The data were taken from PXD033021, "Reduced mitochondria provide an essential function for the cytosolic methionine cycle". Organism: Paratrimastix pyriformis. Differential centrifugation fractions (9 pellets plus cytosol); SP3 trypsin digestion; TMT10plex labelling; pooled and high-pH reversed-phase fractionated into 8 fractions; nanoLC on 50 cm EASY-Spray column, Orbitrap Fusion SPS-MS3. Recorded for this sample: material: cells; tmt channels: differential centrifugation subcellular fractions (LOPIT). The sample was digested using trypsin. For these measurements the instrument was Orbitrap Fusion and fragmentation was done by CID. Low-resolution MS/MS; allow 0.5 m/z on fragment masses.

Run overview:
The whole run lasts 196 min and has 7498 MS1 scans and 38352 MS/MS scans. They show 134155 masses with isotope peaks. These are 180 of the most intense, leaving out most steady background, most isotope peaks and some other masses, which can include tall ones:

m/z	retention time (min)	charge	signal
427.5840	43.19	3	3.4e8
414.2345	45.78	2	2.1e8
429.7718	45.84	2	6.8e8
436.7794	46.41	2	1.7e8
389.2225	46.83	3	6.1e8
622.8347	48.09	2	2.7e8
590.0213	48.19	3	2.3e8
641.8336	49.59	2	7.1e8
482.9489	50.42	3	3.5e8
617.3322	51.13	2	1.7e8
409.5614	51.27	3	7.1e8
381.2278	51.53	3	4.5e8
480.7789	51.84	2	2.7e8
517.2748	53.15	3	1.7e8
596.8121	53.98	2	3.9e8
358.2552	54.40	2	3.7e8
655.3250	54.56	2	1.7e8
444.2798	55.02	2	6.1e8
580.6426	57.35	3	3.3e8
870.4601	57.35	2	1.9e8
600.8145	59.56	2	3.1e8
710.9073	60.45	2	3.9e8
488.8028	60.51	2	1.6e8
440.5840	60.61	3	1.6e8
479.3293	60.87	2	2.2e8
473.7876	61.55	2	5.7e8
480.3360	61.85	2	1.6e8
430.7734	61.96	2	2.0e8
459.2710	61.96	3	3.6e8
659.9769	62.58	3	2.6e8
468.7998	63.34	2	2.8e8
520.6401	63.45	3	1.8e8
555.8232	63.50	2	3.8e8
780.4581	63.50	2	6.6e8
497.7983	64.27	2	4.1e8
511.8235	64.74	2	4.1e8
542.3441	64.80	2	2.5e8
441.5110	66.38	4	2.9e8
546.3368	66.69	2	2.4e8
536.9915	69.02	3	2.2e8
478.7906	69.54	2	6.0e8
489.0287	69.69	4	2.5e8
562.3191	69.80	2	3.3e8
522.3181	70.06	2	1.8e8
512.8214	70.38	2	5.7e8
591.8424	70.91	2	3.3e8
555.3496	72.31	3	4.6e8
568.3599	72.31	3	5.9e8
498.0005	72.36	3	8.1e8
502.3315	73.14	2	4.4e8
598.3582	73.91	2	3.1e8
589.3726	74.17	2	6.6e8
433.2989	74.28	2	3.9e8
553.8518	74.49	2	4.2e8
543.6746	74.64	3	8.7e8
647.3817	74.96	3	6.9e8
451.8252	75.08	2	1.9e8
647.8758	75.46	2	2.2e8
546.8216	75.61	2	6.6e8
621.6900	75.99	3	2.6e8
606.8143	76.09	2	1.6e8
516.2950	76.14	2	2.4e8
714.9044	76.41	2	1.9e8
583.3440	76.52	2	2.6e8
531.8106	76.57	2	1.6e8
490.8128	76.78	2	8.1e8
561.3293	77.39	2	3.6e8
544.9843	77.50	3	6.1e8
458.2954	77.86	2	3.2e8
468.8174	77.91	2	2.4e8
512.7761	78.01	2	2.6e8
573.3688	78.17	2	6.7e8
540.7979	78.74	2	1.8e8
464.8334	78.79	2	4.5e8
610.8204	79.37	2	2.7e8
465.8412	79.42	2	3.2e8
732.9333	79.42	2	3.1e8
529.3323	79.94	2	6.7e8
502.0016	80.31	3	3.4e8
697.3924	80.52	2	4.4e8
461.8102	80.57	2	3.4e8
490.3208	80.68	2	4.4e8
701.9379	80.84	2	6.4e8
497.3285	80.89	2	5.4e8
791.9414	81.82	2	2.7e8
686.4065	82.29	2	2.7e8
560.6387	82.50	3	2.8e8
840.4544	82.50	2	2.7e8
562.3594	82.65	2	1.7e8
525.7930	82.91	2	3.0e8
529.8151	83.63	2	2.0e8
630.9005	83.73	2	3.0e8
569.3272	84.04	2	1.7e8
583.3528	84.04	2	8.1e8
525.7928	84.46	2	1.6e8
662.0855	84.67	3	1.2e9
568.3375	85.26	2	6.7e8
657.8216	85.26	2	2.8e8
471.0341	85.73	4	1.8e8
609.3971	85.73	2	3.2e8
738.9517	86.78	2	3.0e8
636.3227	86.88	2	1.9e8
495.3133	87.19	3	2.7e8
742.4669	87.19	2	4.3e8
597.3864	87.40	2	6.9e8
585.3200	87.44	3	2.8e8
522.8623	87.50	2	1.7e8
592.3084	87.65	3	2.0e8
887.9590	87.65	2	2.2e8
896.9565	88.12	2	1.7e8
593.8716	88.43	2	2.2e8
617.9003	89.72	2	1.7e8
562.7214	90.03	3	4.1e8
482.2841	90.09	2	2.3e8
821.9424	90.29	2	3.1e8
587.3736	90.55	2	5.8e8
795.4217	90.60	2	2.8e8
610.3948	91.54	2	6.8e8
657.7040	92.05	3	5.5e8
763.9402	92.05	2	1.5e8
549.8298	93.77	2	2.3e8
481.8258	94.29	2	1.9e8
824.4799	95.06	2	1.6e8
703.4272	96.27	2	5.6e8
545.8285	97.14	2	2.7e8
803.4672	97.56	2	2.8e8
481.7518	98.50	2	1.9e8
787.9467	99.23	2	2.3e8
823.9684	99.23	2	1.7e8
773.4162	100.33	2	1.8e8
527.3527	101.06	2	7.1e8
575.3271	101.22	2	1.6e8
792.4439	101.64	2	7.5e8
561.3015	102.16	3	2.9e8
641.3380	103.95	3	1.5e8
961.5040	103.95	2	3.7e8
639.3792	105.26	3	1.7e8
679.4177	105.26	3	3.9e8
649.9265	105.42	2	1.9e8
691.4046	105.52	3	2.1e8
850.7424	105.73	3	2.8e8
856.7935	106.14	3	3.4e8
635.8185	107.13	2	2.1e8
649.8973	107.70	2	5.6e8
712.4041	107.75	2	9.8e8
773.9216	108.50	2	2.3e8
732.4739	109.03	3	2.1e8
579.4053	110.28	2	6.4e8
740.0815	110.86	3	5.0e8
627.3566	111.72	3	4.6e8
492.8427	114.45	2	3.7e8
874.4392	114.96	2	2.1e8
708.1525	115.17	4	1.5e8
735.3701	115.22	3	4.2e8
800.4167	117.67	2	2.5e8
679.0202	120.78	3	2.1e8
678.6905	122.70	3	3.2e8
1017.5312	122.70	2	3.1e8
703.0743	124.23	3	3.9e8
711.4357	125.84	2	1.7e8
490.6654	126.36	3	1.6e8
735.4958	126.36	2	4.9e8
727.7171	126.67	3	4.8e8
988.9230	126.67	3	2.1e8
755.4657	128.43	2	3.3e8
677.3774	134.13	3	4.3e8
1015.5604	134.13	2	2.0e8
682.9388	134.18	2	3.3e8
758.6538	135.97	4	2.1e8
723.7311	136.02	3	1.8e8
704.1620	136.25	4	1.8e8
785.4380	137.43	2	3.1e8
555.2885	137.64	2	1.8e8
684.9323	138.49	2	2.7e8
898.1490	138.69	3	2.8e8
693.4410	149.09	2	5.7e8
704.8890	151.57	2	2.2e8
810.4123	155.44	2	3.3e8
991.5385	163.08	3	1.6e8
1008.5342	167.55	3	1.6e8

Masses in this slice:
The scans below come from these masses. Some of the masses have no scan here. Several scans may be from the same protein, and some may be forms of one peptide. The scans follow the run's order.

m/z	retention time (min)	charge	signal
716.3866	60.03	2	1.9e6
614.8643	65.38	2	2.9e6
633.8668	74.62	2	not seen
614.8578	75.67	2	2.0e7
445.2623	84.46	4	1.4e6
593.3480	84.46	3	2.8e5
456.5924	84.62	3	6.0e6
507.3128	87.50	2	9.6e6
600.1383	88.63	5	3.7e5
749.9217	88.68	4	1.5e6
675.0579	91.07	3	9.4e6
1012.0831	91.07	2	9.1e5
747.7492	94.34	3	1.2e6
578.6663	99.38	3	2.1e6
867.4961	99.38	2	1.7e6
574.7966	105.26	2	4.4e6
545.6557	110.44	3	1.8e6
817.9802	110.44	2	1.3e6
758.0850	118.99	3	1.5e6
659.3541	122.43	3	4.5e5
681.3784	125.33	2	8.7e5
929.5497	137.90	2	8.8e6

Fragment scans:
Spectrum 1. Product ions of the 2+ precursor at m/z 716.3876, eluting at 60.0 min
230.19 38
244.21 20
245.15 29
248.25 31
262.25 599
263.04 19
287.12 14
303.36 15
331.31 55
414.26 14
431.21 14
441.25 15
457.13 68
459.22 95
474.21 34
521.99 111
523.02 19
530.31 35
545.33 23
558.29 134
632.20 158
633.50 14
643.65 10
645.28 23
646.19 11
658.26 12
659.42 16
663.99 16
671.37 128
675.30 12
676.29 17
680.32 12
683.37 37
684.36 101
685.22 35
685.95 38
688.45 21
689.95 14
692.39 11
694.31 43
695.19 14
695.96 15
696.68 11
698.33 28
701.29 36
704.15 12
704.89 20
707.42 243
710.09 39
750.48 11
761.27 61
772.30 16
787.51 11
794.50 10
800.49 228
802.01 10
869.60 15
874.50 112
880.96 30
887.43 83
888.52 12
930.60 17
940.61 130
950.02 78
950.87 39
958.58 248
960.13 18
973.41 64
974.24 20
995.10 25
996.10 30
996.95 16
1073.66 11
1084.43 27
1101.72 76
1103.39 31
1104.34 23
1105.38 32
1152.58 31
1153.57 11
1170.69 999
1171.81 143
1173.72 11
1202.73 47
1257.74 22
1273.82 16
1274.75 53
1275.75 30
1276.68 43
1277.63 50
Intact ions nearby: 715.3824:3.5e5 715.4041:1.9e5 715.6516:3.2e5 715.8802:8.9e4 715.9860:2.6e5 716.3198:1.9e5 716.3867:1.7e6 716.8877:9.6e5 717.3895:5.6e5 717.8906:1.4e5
Peak assignments:
| m/z | ion |
|---|---|
| 262.25 | y2 |
| 474.21 | y4 |
| 545.33 | y5 |
| 632.20 | y6 |
| 761.27 | y7 |
| 874.50 | y8 |
| 973.41 | y9 |
| 1101.72 | y10 |
| 331.31 | b1 |
| 459.22 | b2 |
| 558.29 | b3 |
| 671.37 | b4 |
| 800.49 | b5 |
| 887.43 | b6 |
| 958.58 | b7 |
| 1170.69 | b9 |
| 1257.74 | b10 |
| 245.15 | y2-NH3 |
| 457.13 | y4-NH3 |
| 1084.43 | y10-NH3 |
| 940.61 | b7-H2O |
| 1152.58 | b9-H2O |
| 530.31 | a3 |
| 707.42 | precursor-H2O++ |
| 888.52 | b6 isotope |
| 974.24 | y9 isotope |
| 1171.81 | b9 isotope |
What it could be:
1) (+229.16)-TQVIESAPDSR [0.99]
Protein: Flagellar associated protein (PAPYR_4314, A0ABQ8UMR4)

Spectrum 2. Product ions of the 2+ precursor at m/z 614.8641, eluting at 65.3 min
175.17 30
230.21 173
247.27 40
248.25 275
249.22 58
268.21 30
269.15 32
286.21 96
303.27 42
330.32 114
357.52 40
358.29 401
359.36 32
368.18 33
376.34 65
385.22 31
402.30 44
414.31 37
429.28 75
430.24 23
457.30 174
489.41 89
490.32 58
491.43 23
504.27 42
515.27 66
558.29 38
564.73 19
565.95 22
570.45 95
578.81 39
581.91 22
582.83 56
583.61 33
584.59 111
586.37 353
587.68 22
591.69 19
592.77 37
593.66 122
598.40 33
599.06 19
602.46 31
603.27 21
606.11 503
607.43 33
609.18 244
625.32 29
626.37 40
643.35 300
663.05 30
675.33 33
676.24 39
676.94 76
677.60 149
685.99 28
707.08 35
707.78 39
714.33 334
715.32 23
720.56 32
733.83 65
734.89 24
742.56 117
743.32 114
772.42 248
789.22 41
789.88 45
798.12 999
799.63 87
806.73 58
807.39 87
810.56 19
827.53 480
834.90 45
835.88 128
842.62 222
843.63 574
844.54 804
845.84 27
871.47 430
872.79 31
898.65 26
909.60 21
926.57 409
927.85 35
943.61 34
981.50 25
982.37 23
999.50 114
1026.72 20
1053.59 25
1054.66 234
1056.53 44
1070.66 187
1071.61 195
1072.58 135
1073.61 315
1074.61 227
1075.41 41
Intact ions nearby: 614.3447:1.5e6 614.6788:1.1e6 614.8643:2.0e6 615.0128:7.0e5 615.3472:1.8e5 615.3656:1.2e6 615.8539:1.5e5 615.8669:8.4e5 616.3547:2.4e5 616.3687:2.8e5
Peak assignments:
| m/z | ion |
|---|---|
| 175.17 | y1 |
| 303.27 | y2 |
| 402.30 | y3 |
| 515.27 | y4 |
| 643.35 | y5 |
| 772.42 | y6 |
| 871.47 | y7 |
| 358.29 | b1 |
| 457.30 | b2 |
| 586.37 | b3 |
| 714.33 | b4 |
| 827.53 | b5 |
| 926.57 | b6 |
| 1054.66 | b7 |
| 286.21 | y2-NH3 |
| 385.22 | y3-NH3 |
| 626.37 | y5-NH3 |
| 810.56 | b5-NH3 |
| 909.60 | b6-NH3 |
| 330.32 | a1 |
| 429.28 | a2 |
| 558.29 | a3 |
| 606.11 | precursor-H2O++ |
| 359.36 | b1 isotope |
| 715.32 | b4 isotope |
What it could be:
1) (+229.16)-QVEQLVQR [0.99]
Protein: Trafficking protein particle complex subunit 2-like protein (PAPYR_3611, A0ABQ8UP46)

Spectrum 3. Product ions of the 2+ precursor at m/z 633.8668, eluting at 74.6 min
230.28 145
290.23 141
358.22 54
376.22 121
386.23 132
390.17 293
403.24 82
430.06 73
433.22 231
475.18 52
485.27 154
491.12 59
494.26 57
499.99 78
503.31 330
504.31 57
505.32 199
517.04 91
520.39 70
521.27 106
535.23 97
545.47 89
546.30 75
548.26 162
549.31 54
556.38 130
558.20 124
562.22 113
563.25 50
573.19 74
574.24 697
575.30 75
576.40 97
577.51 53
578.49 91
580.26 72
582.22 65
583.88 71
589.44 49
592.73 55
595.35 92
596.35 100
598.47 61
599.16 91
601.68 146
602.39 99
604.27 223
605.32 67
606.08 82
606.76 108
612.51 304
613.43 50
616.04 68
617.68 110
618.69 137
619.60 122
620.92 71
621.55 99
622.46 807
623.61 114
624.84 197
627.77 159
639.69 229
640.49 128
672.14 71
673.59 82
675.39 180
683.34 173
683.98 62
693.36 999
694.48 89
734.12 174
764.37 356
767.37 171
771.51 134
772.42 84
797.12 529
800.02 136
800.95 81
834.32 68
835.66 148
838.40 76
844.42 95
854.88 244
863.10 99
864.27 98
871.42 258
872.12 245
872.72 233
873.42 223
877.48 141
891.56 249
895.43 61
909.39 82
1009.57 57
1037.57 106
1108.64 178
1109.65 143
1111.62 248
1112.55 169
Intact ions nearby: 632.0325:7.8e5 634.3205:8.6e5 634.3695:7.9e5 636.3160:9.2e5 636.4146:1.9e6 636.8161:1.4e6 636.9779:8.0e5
Peak assignments:
| m/z | ion |
|---|---|
| 376.22 | y1 |
| 433.22 | y2 |
| 596.35 | y3 |
| 693.36 | y4 |
| 764.37 | y5 |
| 877.48 | y6 |
| 390.17 | b1 |
| 503.31 | b2 |
| 574.24 | b3 |
| 834.32 | b5 |
| 358.22 | y1-H2O |
| 485.27 | b2-H2O |
| 873.42 | b6-H2O |
| 475.18 | a2 |
| 624.84 | precursor-H2O++ |
| 504.31 | b2 isotope |
| 575.30 | b3 isotope |
| 694.48 | y4 isotope |
What it could be:
1) (+229.16)-C(+57.02)LAPYGK(+229.16) [0.99]
Protein: Flagellar associated protein (PAPYR_4314, A0ABQ8UMR4)

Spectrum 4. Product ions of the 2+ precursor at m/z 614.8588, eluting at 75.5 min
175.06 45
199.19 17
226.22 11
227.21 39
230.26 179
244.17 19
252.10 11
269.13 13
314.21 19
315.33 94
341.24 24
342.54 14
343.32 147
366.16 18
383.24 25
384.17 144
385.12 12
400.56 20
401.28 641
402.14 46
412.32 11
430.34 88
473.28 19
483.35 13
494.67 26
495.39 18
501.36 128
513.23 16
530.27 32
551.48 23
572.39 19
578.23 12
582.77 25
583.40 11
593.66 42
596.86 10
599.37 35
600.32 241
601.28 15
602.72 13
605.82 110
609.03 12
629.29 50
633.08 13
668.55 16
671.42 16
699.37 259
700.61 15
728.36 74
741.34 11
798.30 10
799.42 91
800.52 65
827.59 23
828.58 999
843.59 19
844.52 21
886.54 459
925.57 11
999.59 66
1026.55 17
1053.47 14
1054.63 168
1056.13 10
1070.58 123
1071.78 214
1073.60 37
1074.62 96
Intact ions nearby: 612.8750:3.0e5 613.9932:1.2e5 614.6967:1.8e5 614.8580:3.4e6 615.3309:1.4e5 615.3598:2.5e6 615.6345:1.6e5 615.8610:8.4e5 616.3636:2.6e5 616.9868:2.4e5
Peak assignments:
| m/z | ion |
|---|---|
| 175.06 | y1 |
| 401.28 | y3 |
| 530.27 | y4 |
| 629.29 | y5 |
| 728.36 | y6 |
| 799.42 | y7 |
| 886.54 | y8 |
| 343.32 | b1 |
| 430.34 | b2 |
| 501.36 | b3 |
| 600.32 | b4 |
| 699.37 | b5 |
| 828.58 | b6 |
| 1054.63 | b8 |
| 383.24 | y3-H2O |
| 384.17 | y3-NH3 |
| 315.33 | a1 |
| 605.82 | precursor-H2O++ |
| 385.12 | y3-NH3 isotope |
| 402.14 | y3 isotope |
| 601.28 | b4 isotope |
What it could be:
1) (+229.16)-ISAVVEPER [0.99]
Protein: Dipeptidyl aminopeptidase B (PAPYR_5203, A0ABQ8UI67)

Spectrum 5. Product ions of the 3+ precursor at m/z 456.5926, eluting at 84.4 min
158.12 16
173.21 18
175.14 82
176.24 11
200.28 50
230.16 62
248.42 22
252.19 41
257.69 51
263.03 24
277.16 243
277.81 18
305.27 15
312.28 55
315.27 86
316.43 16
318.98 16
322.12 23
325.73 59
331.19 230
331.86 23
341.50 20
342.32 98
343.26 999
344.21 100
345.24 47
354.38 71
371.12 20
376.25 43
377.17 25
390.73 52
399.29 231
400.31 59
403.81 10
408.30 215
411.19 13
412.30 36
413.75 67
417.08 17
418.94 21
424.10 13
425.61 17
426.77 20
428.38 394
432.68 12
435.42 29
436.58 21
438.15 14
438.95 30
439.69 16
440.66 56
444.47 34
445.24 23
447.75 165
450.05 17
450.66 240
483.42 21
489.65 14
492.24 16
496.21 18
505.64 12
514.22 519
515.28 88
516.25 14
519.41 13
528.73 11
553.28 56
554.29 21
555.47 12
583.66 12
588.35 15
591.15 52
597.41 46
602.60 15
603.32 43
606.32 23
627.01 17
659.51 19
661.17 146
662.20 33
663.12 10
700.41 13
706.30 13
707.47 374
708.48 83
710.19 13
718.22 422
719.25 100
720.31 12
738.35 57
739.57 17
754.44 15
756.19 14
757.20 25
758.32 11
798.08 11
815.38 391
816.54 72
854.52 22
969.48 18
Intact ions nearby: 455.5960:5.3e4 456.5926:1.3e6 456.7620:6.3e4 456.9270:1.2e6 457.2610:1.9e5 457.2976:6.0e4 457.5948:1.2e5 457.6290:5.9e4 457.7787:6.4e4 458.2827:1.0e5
Peak assignments:
| m/z | ion |
|---|---|
| 175.14 | y1 |
| 312.28 | y2 |
| 399.29 | y3 |
| 514.22 | y4 |
| 661.17 | y5 |
| 331.19 | y5++ |
| 718.22 | y6 |
| 815.38 | y7 |
| 408.30 | y7++ |
| 343.26 | b1 |
| 277.16 | b3++ |
| 707.47 | b5 |
| 354.38 | b5++ |
| 854.52 | b6 |
| 597.41 | b9++ |
| 447.75 | y8-H2O++ |
| 315.27 | a1 |
| 428.38 | a2 |
| 450.66 | precursor-H2O+++ |
| 400.31 | y3 isotope |
| 515.28 | y4 isotope |
| 662.20 | y5 isotope |
| 708.48 | b5 isotope |
| 719.25 | y6 isotope |
| 816.54 | y7 isotope |
What it could be:
1) (+229.16)-LLPPGFDSHR [0.99]
Protein: Dipeptidyl aminopeptidase B (PAPYR_5203, A0ABQ8UI67)

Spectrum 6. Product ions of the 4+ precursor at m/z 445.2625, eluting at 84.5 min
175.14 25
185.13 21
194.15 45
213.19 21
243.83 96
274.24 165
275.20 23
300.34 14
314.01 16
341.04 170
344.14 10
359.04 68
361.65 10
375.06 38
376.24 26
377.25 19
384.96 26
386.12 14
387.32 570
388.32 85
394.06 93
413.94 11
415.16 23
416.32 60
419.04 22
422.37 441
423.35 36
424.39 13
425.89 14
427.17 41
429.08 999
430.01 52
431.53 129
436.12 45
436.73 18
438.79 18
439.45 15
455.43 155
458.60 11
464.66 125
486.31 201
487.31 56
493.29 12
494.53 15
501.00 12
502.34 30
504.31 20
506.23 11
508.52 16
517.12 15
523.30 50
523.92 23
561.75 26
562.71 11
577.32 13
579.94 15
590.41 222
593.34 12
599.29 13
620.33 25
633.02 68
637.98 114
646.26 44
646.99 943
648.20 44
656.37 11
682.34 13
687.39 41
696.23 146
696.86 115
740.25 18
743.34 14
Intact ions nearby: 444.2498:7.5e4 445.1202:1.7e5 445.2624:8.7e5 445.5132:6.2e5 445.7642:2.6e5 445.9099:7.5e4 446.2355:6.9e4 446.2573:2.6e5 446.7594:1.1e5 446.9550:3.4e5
Peak assignments:
| m/z | ion |
|---|---|
| 175.14 | y1 |
| 274.24 | y2 |
| 387.32 | y3 |
| 486.31 | y4 |
| 243.83 | y4++ |
| 523.30 | y9++ |
| 620.33 | b3 |
| 504.31 | b6++ |
| 590.41 | b8++ |
| 394.06 | b8+++ |
| 646.99 | b9++ |
| 696.23 | b10++ |
| 464.66 | b10+++ |
| 637.98 | b9-H2O++ |
| 388.32 | y3 isotope |
| 487.31 | y4 isotope |
What it could be:
1) (+229.16)-LYNIHHDGLVLVR [0.99]
Protein: Flagellar associated protein (PAPYR_4314, A0ABQ8UMR4)

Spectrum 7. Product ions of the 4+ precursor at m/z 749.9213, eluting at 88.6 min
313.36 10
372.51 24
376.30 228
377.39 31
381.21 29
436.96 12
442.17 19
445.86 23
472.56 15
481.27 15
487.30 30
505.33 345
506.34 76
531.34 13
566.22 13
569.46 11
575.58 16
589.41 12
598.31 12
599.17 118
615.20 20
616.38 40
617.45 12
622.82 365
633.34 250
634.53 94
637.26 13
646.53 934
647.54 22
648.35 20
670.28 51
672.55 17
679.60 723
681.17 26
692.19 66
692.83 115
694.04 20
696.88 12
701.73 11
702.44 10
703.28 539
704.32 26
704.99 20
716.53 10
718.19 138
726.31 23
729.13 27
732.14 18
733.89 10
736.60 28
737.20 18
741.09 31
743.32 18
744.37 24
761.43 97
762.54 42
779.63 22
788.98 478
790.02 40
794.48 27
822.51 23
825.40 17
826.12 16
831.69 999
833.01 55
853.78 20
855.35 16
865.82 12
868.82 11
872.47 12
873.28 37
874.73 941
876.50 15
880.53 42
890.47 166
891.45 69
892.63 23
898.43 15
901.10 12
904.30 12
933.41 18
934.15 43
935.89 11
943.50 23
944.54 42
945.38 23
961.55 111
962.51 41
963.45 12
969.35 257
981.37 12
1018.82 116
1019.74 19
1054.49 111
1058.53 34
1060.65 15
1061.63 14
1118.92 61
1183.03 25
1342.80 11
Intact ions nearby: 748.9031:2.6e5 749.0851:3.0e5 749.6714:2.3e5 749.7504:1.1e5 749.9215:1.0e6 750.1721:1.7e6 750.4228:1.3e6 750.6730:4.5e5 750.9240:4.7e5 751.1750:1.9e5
Peak assignments:
| m/z | ion |
|---|---|
| 376.30 | y1 |
| 505.33 | y2 |
| 633.34 | y3 |
| 761.43 | y4 |
| 381.21 | y4++ |
| 890.47 | y5 |
| 445.86 | y5++ |
| 961.55 | y6 |
| 1058.53 | b5 |
| 692.83 | b8++ |
| 741.09 | b9++ |
| 599.17 | b13+++ |
| 622.82 | b14+++ |
| 969.35 | b15++ |
| 646.53 | b15+++ |
| 1018.82 | b16++ |
| 679.60 | b16+++ |
| 703.28 | b17+++ |
| 788.98 | b19+++ |
| 831.69 | b20+++ |
| 874.73 | b21+++ |
| 487.30 | y2-H2O |
| 616.38 | y3-NH3 |
| 744.37 | y4-NH3 |
| 943.50 | y6-H2O |
| 944.54 | y6-NH3 |
| 377.39 | y1 isotope |
| 506.34 | y2 isotope |
| 617.45 | y3-NH3 isotope |
| 634.53 | y3 isotope |
| 762.54 | y4 isotope |
| 891.45 | y5 isotope |
| 945.38 | y6-NH3 isotope |
| 962.51 | y6 isotope |
What it could be:
1) (+229.16)-K(+229.16)REEGPIDPATAAAAVAEQQEK(+229.16) [0.99]
Protein: Transcription elongation factor (PAPYR_3573, A0ABQ8ULX8)

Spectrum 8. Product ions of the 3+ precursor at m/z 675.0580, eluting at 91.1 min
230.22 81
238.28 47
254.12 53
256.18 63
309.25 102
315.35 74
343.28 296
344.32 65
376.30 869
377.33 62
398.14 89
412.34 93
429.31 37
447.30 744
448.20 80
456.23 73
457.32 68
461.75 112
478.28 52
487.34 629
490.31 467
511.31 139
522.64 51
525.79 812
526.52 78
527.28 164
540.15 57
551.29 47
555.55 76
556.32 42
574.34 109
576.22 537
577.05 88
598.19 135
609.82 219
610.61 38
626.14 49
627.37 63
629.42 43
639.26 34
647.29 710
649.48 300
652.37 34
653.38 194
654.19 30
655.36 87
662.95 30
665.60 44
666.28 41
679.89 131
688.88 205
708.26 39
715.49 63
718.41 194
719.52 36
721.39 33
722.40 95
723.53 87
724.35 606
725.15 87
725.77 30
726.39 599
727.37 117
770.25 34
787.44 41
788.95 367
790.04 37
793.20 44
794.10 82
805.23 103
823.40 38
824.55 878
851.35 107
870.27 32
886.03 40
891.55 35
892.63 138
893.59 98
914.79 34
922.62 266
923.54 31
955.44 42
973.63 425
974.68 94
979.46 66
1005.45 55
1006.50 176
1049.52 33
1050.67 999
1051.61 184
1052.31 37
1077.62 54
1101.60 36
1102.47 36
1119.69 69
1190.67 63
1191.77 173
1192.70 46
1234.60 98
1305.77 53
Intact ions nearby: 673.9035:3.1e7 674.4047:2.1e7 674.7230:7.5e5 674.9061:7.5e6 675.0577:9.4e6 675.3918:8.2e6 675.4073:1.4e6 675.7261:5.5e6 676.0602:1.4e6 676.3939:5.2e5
Peak assignments:
| m/z | ion |
|---|---|
| 376.30 | y1 |
| 447.30 | y2 |
| 576.22 | y3 |
| 647.29 | y4 |
| 718.41 | y5 |
| 973.63 | y8 |
| 487.34 | y8++ |
| 1101.60 | y10 |
| 551.29 | y10++ |
| 649.48 | y12++ |
| 343.28 | b1 |
| 511.31 | b3 |
| 655.36 | b5 |
| 726.39 | b6 |
| 823.40 | b7 |
| 922.62 | b8 |
| 461.75 | b8++ |
| 490.31 | b9++ |
| 1050.67 | b10 |
| 525.79 | b10++ |
| 574.34 | b11++ |
| 609.82 | b12++ |
| 1305.77 | b13 |
| 653.38 | b13++ |
| 688.88 | b14++ |
| 724.35 | b15++ |
| 788.95 | b16++ |
| 824.55 | b17++ |
| 429.31 | y2-H2O |
| 629.42 | y4-H2O |
| 787.44 | y6-H2O |
| 679.89 | b14-H2O++ |
| 412.34 | a2 |
| 627.37 | a5 |
| 377.33 | y1 isotope |
| 448.20 | y2 isotope |
| 577.05 | y3 isotope |
| 719.52 | y5 isotope |
| 727.37 | b6 isotope |
| 923.54 | b8 isotope |
| 974.68 | y8 isotope |
| 1051.61 | b10 isotope |
What it could be:
1) (+229.16)-LPASGAPVGAPASAAEAK(+229.16) [0.99]
Protein: 26S proteasome non-ATPase regulatory subunit 6 (PAPYR_412, A0ABQ8UVM7)

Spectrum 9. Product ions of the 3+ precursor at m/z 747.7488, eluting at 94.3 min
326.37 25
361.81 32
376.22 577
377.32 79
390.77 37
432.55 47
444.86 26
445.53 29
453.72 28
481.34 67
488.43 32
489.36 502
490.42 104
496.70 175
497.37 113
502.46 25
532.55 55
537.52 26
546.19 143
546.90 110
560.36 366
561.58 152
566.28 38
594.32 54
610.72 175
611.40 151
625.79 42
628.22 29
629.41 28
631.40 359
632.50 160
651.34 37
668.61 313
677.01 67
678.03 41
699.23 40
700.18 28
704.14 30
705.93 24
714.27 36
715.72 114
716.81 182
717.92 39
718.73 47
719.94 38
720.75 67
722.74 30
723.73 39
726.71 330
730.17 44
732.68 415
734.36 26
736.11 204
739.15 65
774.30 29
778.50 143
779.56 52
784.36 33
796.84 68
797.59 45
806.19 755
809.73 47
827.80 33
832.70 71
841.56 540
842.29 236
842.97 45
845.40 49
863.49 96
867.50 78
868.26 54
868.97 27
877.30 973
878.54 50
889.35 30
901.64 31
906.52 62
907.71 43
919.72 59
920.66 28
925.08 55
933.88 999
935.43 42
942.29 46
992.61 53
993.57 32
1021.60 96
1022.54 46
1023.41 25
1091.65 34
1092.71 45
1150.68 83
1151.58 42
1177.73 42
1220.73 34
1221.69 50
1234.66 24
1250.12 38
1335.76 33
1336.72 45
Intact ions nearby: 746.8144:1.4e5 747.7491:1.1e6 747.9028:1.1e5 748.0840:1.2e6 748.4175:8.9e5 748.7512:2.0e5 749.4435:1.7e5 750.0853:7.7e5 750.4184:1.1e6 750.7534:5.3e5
Peak assignments:
| m/z | ion |
|---|---|
| 376.22 | y1 |
| 489.36 | y2 |
| 560.36 | y3 |
| 631.40 | y4 |
| 778.50 | y5 |
| 906.52 | y6 |
| 1021.60 | y7 |
| 1150.68 | y8 |
| 481.34 | b2 |
| 594.32 | b3 |
| 651.34 | b4 |
| 863.49 | b6 |
| 992.61 | b7 |
| 496.70 | b7++ |
| 1091.65 | b8 |
| 546.19 | b8++ |
| 1220.73 | b9 |
| 610.72 | b9++ |
| 1335.76 | b10 |
| 668.61 | b10++ |
| 732.68 | b11++ |
| 806.19 | b12++ |
| 841.56 | b13++ |
| 877.30 | b14++ |
| 933.88 | b15++ |
| 377.32 | y1 isotope |
| 490.42 | y2 isotope |
| 632.50 | y4 isotope |
| 779.56 | y5 isotope |
| 907.71 | y6 isotope |
| 993.57 | b7 isotope |
| 1022.54 | y7 isotope |
| 1151.58 | y8 isotope |
What it could be:
1) (+229.16)-NHLGVLEVEDQM(+15.99)AALK(+229.16) [0.99]
Protein: Dipeptidyl aminopeptidase B (PAPYR_5203, A0ABQ8UI67)

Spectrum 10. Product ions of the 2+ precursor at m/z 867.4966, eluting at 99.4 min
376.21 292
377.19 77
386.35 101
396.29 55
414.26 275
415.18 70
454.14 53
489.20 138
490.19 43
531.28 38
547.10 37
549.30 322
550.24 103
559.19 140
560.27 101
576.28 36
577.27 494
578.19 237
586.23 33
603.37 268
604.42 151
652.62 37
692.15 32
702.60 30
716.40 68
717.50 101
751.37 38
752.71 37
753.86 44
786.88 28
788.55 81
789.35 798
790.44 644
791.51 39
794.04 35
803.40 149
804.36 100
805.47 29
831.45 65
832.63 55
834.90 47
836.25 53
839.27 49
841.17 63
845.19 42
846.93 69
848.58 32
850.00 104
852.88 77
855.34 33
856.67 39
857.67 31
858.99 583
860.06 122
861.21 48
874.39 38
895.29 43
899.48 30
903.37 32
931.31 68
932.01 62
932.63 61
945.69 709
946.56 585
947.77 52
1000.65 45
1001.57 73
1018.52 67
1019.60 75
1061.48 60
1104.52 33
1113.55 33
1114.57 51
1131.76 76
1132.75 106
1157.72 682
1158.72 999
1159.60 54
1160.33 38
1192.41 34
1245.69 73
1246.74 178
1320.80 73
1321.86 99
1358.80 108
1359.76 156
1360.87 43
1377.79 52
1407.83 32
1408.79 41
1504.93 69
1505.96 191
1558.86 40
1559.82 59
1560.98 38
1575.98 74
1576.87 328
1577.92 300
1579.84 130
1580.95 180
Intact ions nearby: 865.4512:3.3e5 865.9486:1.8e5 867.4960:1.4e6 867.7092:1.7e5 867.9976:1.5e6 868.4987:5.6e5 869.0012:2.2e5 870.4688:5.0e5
Peak assignments:
| m/z | ion |
|---|---|
| 376.21 | y1 |
| 489.20 | y2 |
| 603.37 | y3 |
| 716.40 | y4 |
| 803.40 | y5 |
| 874.39 | y6 |
| 945.69 | y7 |
| 1157.72 | y9 |
| 1320.80 | y10 |
| 1407.83 | y11 |
| 414.26 | b2 |
| 577.27 | b3 |
| 789.35 | b5 |
| 931.31 | b7 |
| 1018.52 | b8 |
| 1245.69 | b10 |
| 1358.80 | b11 |
| 396.29 | b2-H2O |
| 559.19 | b3-H2O |
| 1113.55 | b9-H2O |
| 386.35 | a2 |
| 549.30 | a3 |
| 377.19 | y1 isotope |
| 415.18 | b2 isotope |
| 490.19 | y2 isotope |
| 578.19 | b3 isotope |
| 804.36 | y5 isotope |
What it could be:
1) (+229.16)-PSYPDAASINIK(+229.16) [0.99]
Protein: Dipeptidyl aminopeptidase B (PAPYR_5203, A0ABQ8UI67)

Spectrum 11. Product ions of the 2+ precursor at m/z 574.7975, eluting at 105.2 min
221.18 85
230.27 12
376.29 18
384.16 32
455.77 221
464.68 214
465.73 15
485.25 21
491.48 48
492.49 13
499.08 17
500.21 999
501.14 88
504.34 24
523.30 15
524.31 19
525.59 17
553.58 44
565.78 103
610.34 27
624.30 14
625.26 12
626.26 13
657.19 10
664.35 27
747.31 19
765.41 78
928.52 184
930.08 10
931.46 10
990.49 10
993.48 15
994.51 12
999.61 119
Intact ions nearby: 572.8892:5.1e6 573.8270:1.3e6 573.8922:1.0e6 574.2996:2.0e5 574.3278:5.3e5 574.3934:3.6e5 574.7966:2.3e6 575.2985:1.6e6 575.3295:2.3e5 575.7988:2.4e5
Peak assignments:
| m/z | ion |
|---|---|
| 221.18 | y2 |
| 384.16 | y3 |
| 485.25 | y4 |
| 664.35 | b4 |
| 765.41 | b5 |
| 928.52 | b6 |
| 999.61 | b7 |
| 565.78 | precursor-H2O++ |
What it could be:
1) (+229.16)-VYTATYAM [0.99]
Protein: 26S proteasome non-ATPase regulatory subunit 6 (PAPYR_412, A0ABQ8UVM7)

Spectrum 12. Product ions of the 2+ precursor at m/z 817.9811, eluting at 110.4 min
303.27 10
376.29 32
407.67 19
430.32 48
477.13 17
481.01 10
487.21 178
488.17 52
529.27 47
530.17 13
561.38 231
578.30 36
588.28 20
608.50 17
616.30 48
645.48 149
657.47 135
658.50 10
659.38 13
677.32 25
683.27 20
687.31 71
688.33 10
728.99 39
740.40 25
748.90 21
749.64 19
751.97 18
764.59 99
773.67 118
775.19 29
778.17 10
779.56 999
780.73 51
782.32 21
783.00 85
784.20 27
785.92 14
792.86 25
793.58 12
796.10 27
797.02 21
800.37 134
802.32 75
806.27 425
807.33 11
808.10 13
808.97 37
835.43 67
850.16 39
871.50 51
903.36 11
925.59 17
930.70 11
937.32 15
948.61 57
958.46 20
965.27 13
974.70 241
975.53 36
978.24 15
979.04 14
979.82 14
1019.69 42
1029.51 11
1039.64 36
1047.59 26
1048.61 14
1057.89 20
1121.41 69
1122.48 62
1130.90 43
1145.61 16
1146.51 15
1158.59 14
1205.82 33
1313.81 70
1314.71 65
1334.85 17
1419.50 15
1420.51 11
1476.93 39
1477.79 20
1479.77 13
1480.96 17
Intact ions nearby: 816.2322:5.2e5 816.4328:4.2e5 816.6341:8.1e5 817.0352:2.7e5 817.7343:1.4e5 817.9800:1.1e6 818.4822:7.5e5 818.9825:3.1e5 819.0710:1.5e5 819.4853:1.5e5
Peak assignments:
| m/z | ion |
|---|---|
| 376.29 | y1 |
| 578.30 | y3 |
| 677.32 | y4 |
| 764.59 | y5 |
| 835.43 | y6 |
| 948.61 | y7 |
| 1019.69 | y8 |
| 1205.82 | y9 |
| 430.32 | b2 |
| 616.30 | b3 |
| 687.31 | b4 |
| 800.37 | b5 |
| 871.50 | b6 |
| 958.46 | b7 |
| 561.38 | y3-NH3 |
| 782.32 | b5-H2O |
| 1039.64 | b8-H2O |
| 588.28 | a3 |
| 808.97 | precursor-H2O++ |
| 688.33 | b4 isotope |
What it could be:
1) (+229.16)-AEWAIASVTTK(+229.16) [0.99]
Protein: Dipeptidyl aminopeptidase B (PAPYR_5203, A0ABQ8UI67)

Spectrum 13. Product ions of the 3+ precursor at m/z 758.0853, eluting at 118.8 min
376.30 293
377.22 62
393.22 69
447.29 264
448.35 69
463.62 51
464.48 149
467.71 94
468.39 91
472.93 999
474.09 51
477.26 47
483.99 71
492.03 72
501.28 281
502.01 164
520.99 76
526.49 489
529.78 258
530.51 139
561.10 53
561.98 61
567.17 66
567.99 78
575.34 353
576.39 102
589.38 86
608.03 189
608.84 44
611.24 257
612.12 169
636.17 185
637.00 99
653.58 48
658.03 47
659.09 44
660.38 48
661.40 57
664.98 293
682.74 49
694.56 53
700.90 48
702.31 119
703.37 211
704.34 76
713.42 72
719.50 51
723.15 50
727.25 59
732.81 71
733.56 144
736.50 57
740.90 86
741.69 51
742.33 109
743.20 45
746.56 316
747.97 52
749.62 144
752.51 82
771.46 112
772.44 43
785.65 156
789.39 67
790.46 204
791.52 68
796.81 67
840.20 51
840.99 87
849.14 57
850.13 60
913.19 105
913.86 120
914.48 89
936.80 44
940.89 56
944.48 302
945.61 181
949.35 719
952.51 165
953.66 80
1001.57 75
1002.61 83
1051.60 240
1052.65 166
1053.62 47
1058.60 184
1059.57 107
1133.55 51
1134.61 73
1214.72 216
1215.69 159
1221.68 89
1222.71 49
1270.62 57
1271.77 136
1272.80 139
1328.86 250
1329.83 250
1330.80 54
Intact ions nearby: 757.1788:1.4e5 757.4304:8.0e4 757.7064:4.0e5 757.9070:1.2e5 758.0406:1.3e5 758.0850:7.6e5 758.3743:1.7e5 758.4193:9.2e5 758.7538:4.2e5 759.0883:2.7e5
Peak assignments:
| m/z | ion |
|---|---|
| 376.30 | y1 |
| 447.29 | y2 |
| 575.34 | y3 |
| 703.37 | y4 |
| 790.46 | y5 |
| 944.48 | y7 |
| 472.93 | y7++ |
| 1001.57 | y8 |
| 501.28 | y8++ |
| 1058.60 | y9 |
| 529.78 | y9++ |
| 1221.68 | y10 |
| 611.24 | y10++ |
| 393.22 | b1 |
| 589.38 | b3 |
| 702.31 | b4 |
| 789.39 | b5 |
| 952.51 | b6 |
| 1051.60 | b7 |
| 526.49 | b7++ |
| 1214.72 | b8 |
| 608.03 | b8++ |
| 1271.77 | b9 |
| 664.98 | b10++ |
| 713.42 | b11++ |
| 785.65 | b13++ |
| 949.35 | b16++ |
| 771.46 | b5-H2O |
| 742.33 | y12++ or b12++ |
| 377.22 | y1 isotope |
| 448.35 | y2 isotope |
| 576.39 | y3 isotope |
| 791.52 | y5 isotope |
| 945.61 | y7 isotope |
| 953.66 | b6 isotope |
| 1052.65 | b7 isotope |
| 1059.57 | y9 isotope |
| 1215.69 | b8 isotope |
| 1222.71 | y10 isotope |
What it could be:
1) (+229.16)-YPVLSYVYGGPGSQQAK(+229.16) [0.99]
Protein: Dipeptidyl aminopeptidase B (PAPYR_5203, A0ABQ8UI67)

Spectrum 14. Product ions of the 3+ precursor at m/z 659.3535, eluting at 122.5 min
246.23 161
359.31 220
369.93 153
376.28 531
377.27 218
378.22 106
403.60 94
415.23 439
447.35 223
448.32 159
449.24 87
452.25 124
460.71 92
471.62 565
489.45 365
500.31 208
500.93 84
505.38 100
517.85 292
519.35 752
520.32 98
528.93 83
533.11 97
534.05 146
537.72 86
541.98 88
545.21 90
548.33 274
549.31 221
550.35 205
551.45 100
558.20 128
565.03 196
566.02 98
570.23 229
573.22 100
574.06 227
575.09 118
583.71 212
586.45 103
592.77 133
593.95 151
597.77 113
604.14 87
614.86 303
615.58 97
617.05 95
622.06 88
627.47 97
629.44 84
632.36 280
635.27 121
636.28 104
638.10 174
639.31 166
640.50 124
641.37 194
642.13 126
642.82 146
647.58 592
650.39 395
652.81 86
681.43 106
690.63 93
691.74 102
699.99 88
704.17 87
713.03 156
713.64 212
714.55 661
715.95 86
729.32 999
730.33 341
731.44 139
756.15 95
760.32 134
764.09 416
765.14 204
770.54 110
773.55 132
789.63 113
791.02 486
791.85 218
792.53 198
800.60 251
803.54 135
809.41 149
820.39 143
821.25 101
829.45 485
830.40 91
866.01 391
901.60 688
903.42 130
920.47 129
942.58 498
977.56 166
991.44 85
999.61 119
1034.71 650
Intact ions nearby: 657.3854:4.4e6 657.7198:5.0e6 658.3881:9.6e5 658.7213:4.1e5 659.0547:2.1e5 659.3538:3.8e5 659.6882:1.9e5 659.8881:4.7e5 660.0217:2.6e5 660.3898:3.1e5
Peak assignments:
| m/z | ion |
|---|---|
| 246.23 | y2 |
| 359.31 | y3 |
| 519.35 | y4 |
| 632.36 | y5 |
| 760.32 | y6 |
| 920.47 | y7 |
| 460.71 | y7++ |
| 977.56 | y8 |
| 489.45 | y8++ |
| 1034.71 | y9 |
| 517.85 | y9++ |
| 704.17 | y12++ |
| 829.45 | b5 |
| 942.58 | b6 |
| 999.61 | b7 |
| 500.31 | b7++ |
| 528.93 | b8++ |
| 729.32 | b11++ |
| 866.01 | b13++ |
| 901.60 | b14++ |
| 520.32 | y4 isotope |
| 830.40 | b5 isotope |
What it could be:
1) (+229.16)-QLVC(+57.02)VLGGC(+57.02)QLC(+57.02)LAR [0.99]
Protein: Flagellar associated protein (PAPYR_4314, A0ABQ8UMR4)

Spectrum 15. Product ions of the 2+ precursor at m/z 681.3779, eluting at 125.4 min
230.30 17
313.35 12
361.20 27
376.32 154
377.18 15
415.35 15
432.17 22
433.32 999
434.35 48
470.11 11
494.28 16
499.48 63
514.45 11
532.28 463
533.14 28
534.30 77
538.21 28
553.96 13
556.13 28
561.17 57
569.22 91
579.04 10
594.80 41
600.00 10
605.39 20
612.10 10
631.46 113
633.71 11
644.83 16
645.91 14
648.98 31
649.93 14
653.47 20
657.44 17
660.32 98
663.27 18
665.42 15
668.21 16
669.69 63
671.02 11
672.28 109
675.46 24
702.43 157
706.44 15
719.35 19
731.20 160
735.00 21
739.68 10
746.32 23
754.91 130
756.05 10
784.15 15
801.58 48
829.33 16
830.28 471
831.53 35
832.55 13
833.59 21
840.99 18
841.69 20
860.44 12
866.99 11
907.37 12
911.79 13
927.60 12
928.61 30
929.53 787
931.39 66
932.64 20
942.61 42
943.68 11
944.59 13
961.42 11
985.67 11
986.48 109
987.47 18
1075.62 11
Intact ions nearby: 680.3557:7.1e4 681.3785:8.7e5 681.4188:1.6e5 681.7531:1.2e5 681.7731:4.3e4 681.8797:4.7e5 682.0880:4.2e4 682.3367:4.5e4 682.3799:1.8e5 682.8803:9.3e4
Peak assignments:
| m/z | ion |
|---|---|
| 376.32 | y1 |
| 433.32 | y2 |
| 532.28 | y3 |
| 631.46 | y4 |
| 702.43 | y5 |
| 801.58 | y6 |
| 594.80 | y9++ |
| 561.17 | b4 |
| 660.32 | b5 |
| 731.20 | b6 |
| 830.28 | b7 |
| 929.53 | b8 |
| 986.48 | b9 |
| 672.28 | precursor-H2O++ |
| 377.18 | y1 isotope |
| 434.35 | y2 isotope |
| 987.47 | b9 isotope |
What it could be:
1) (+42.01)-MINC(+57.02)VAVVGK(+229.16) [0.99]
Protein: Trafficking protein particle complex subunit 2-like protein (PAPYR_3611, A0ABQ8UP46)

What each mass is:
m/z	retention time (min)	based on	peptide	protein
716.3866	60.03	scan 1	(+229.16)-TQVIESAPDSR	Flagellar associated protein (A0ABQ8UMR4)
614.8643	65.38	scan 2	(+229.16)-QVEQLVQR	Trafficking protein particle complex subunit 2-like protein (A0ABQ8UP46)
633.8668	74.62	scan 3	(+229.16)-C(+57.02)LAPYGK(+229.16)	Flagellar associated protein (A0ABQ8UMR4)
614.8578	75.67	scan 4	(+229.16)-ISAVVEPER	Dipeptidyl aminopeptidase B (A0ABQ8UI67)
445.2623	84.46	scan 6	(+229.16)-LYNIHHDGLVLVR	Flagellar associated protein (A0ABQ8UMR4)
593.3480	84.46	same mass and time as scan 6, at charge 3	(+229.16)-LYNIHHDGLVLVR	Flagellar associated protein (A0ABQ8UMR4)
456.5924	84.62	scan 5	(+229.16)-LLPPGFDSHR	Dipeptidyl aminopeptidase B (A0ABQ8UI67)
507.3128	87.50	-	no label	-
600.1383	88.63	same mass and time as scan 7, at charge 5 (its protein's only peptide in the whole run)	(+229.16)-K(+229.16)REEGPIDPATAAAAVAEQQEK(+229.16)	Transcription elongation factor (A0ABQ8ULX8) (rests on one peptide)
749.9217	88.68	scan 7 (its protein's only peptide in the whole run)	(+229.16)-K(+229.16)REEGPIDPATAAAAVAEQQEK(+229.16)	Transcription elongation factor (A0ABQ8ULX8) (rests on one peptide)
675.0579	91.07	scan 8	(+229.16)-LPASGAPVGAPASAAEAK(+229.16)	26S proteasome non-ATPase regulatory subunit 6 (A0ABQ8UVM7)
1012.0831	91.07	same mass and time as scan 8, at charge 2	(+229.16)-LPASGAPVGAPASAAEAK(+229.16)	26S proteasome non-ATPase regulatory subunit 6 (A0ABQ8UVM7)
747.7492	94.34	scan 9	(+229.16)-NHLGVLEVEDQM(+15.99)AALK(+229.16)	Dipeptidyl aminopeptidase B (A0ABQ8UI67)
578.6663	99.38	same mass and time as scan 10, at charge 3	(+229.16)-PSYPDAASINIK(+229.16)	Dipeptidyl aminopeptidase B (A0ABQ8UI67)
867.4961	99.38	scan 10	(+229.16)-PSYPDAASINIK(+229.16)	Dipeptidyl aminopeptidase B (A0ABQ8UI67)
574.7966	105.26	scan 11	(+229.16)-VYTATYAM	26S proteasome non-ATPase regulatory subunit 6 (A0ABQ8UVM7)
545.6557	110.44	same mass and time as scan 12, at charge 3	(+229.16)-AEWAIASVTTK(+229.16)	Dipeptidyl aminopeptidase B (A0ABQ8UI67)
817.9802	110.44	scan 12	(+229.16)-AEWAIASVTTK(+229.16)	Dipeptidyl aminopeptidase B (A0ABQ8UI67)
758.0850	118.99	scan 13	(+229.16)-YPVLSYVYGGPGSQQAK(+229.16)	Dipeptidyl aminopeptidase B (A0ABQ8UI67)
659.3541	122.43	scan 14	(+229.16)-QLVC(+57.02)VLGGC(+57.02)QLC(+57.02)LAR	Flagellar associated protein (A0ABQ8UMR4)
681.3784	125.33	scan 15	(+42.01)-MINC(+57.02)VAVVGK(+229.16)	Trafficking protein particle complex subunit 2-like protein (A0ABQ8UP46)
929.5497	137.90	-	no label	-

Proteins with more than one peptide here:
- Scans 1, 3, 6 and 14: 4 peptides of Flagellar associated protein (PAPYR_4314, A0ABQ8UMR4). These scans cover residues 280-286, 335-360 and 438-450 of its 657 residues.
- Scans 2 and 15: 2 peptides of Trafficking protein particle complex subunit 2-like protein (PAPYR_3611, A0ABQ8UP46). These scans cover residues 1-10 and 132-139 of its 145 residues.
- Scans 4, 5, 9, 10, 12 and 13: 6 peptides of Dipeptidyl aminopeptidase B (PAPYR_5203, A0ABQ8UI67). These scans cover residues 492-502, 547-558, 560-569, 571-587, 627-642 and 715-723 of its 817 residues.
- Scans 8 and 11: 2 peptides of 26S proteasome non-ATPase regulatory subunit 6 (PAPYR_412, A0ABQ8UVM7). These scans cover residues 194-211 and 320-327 of its 525 residues.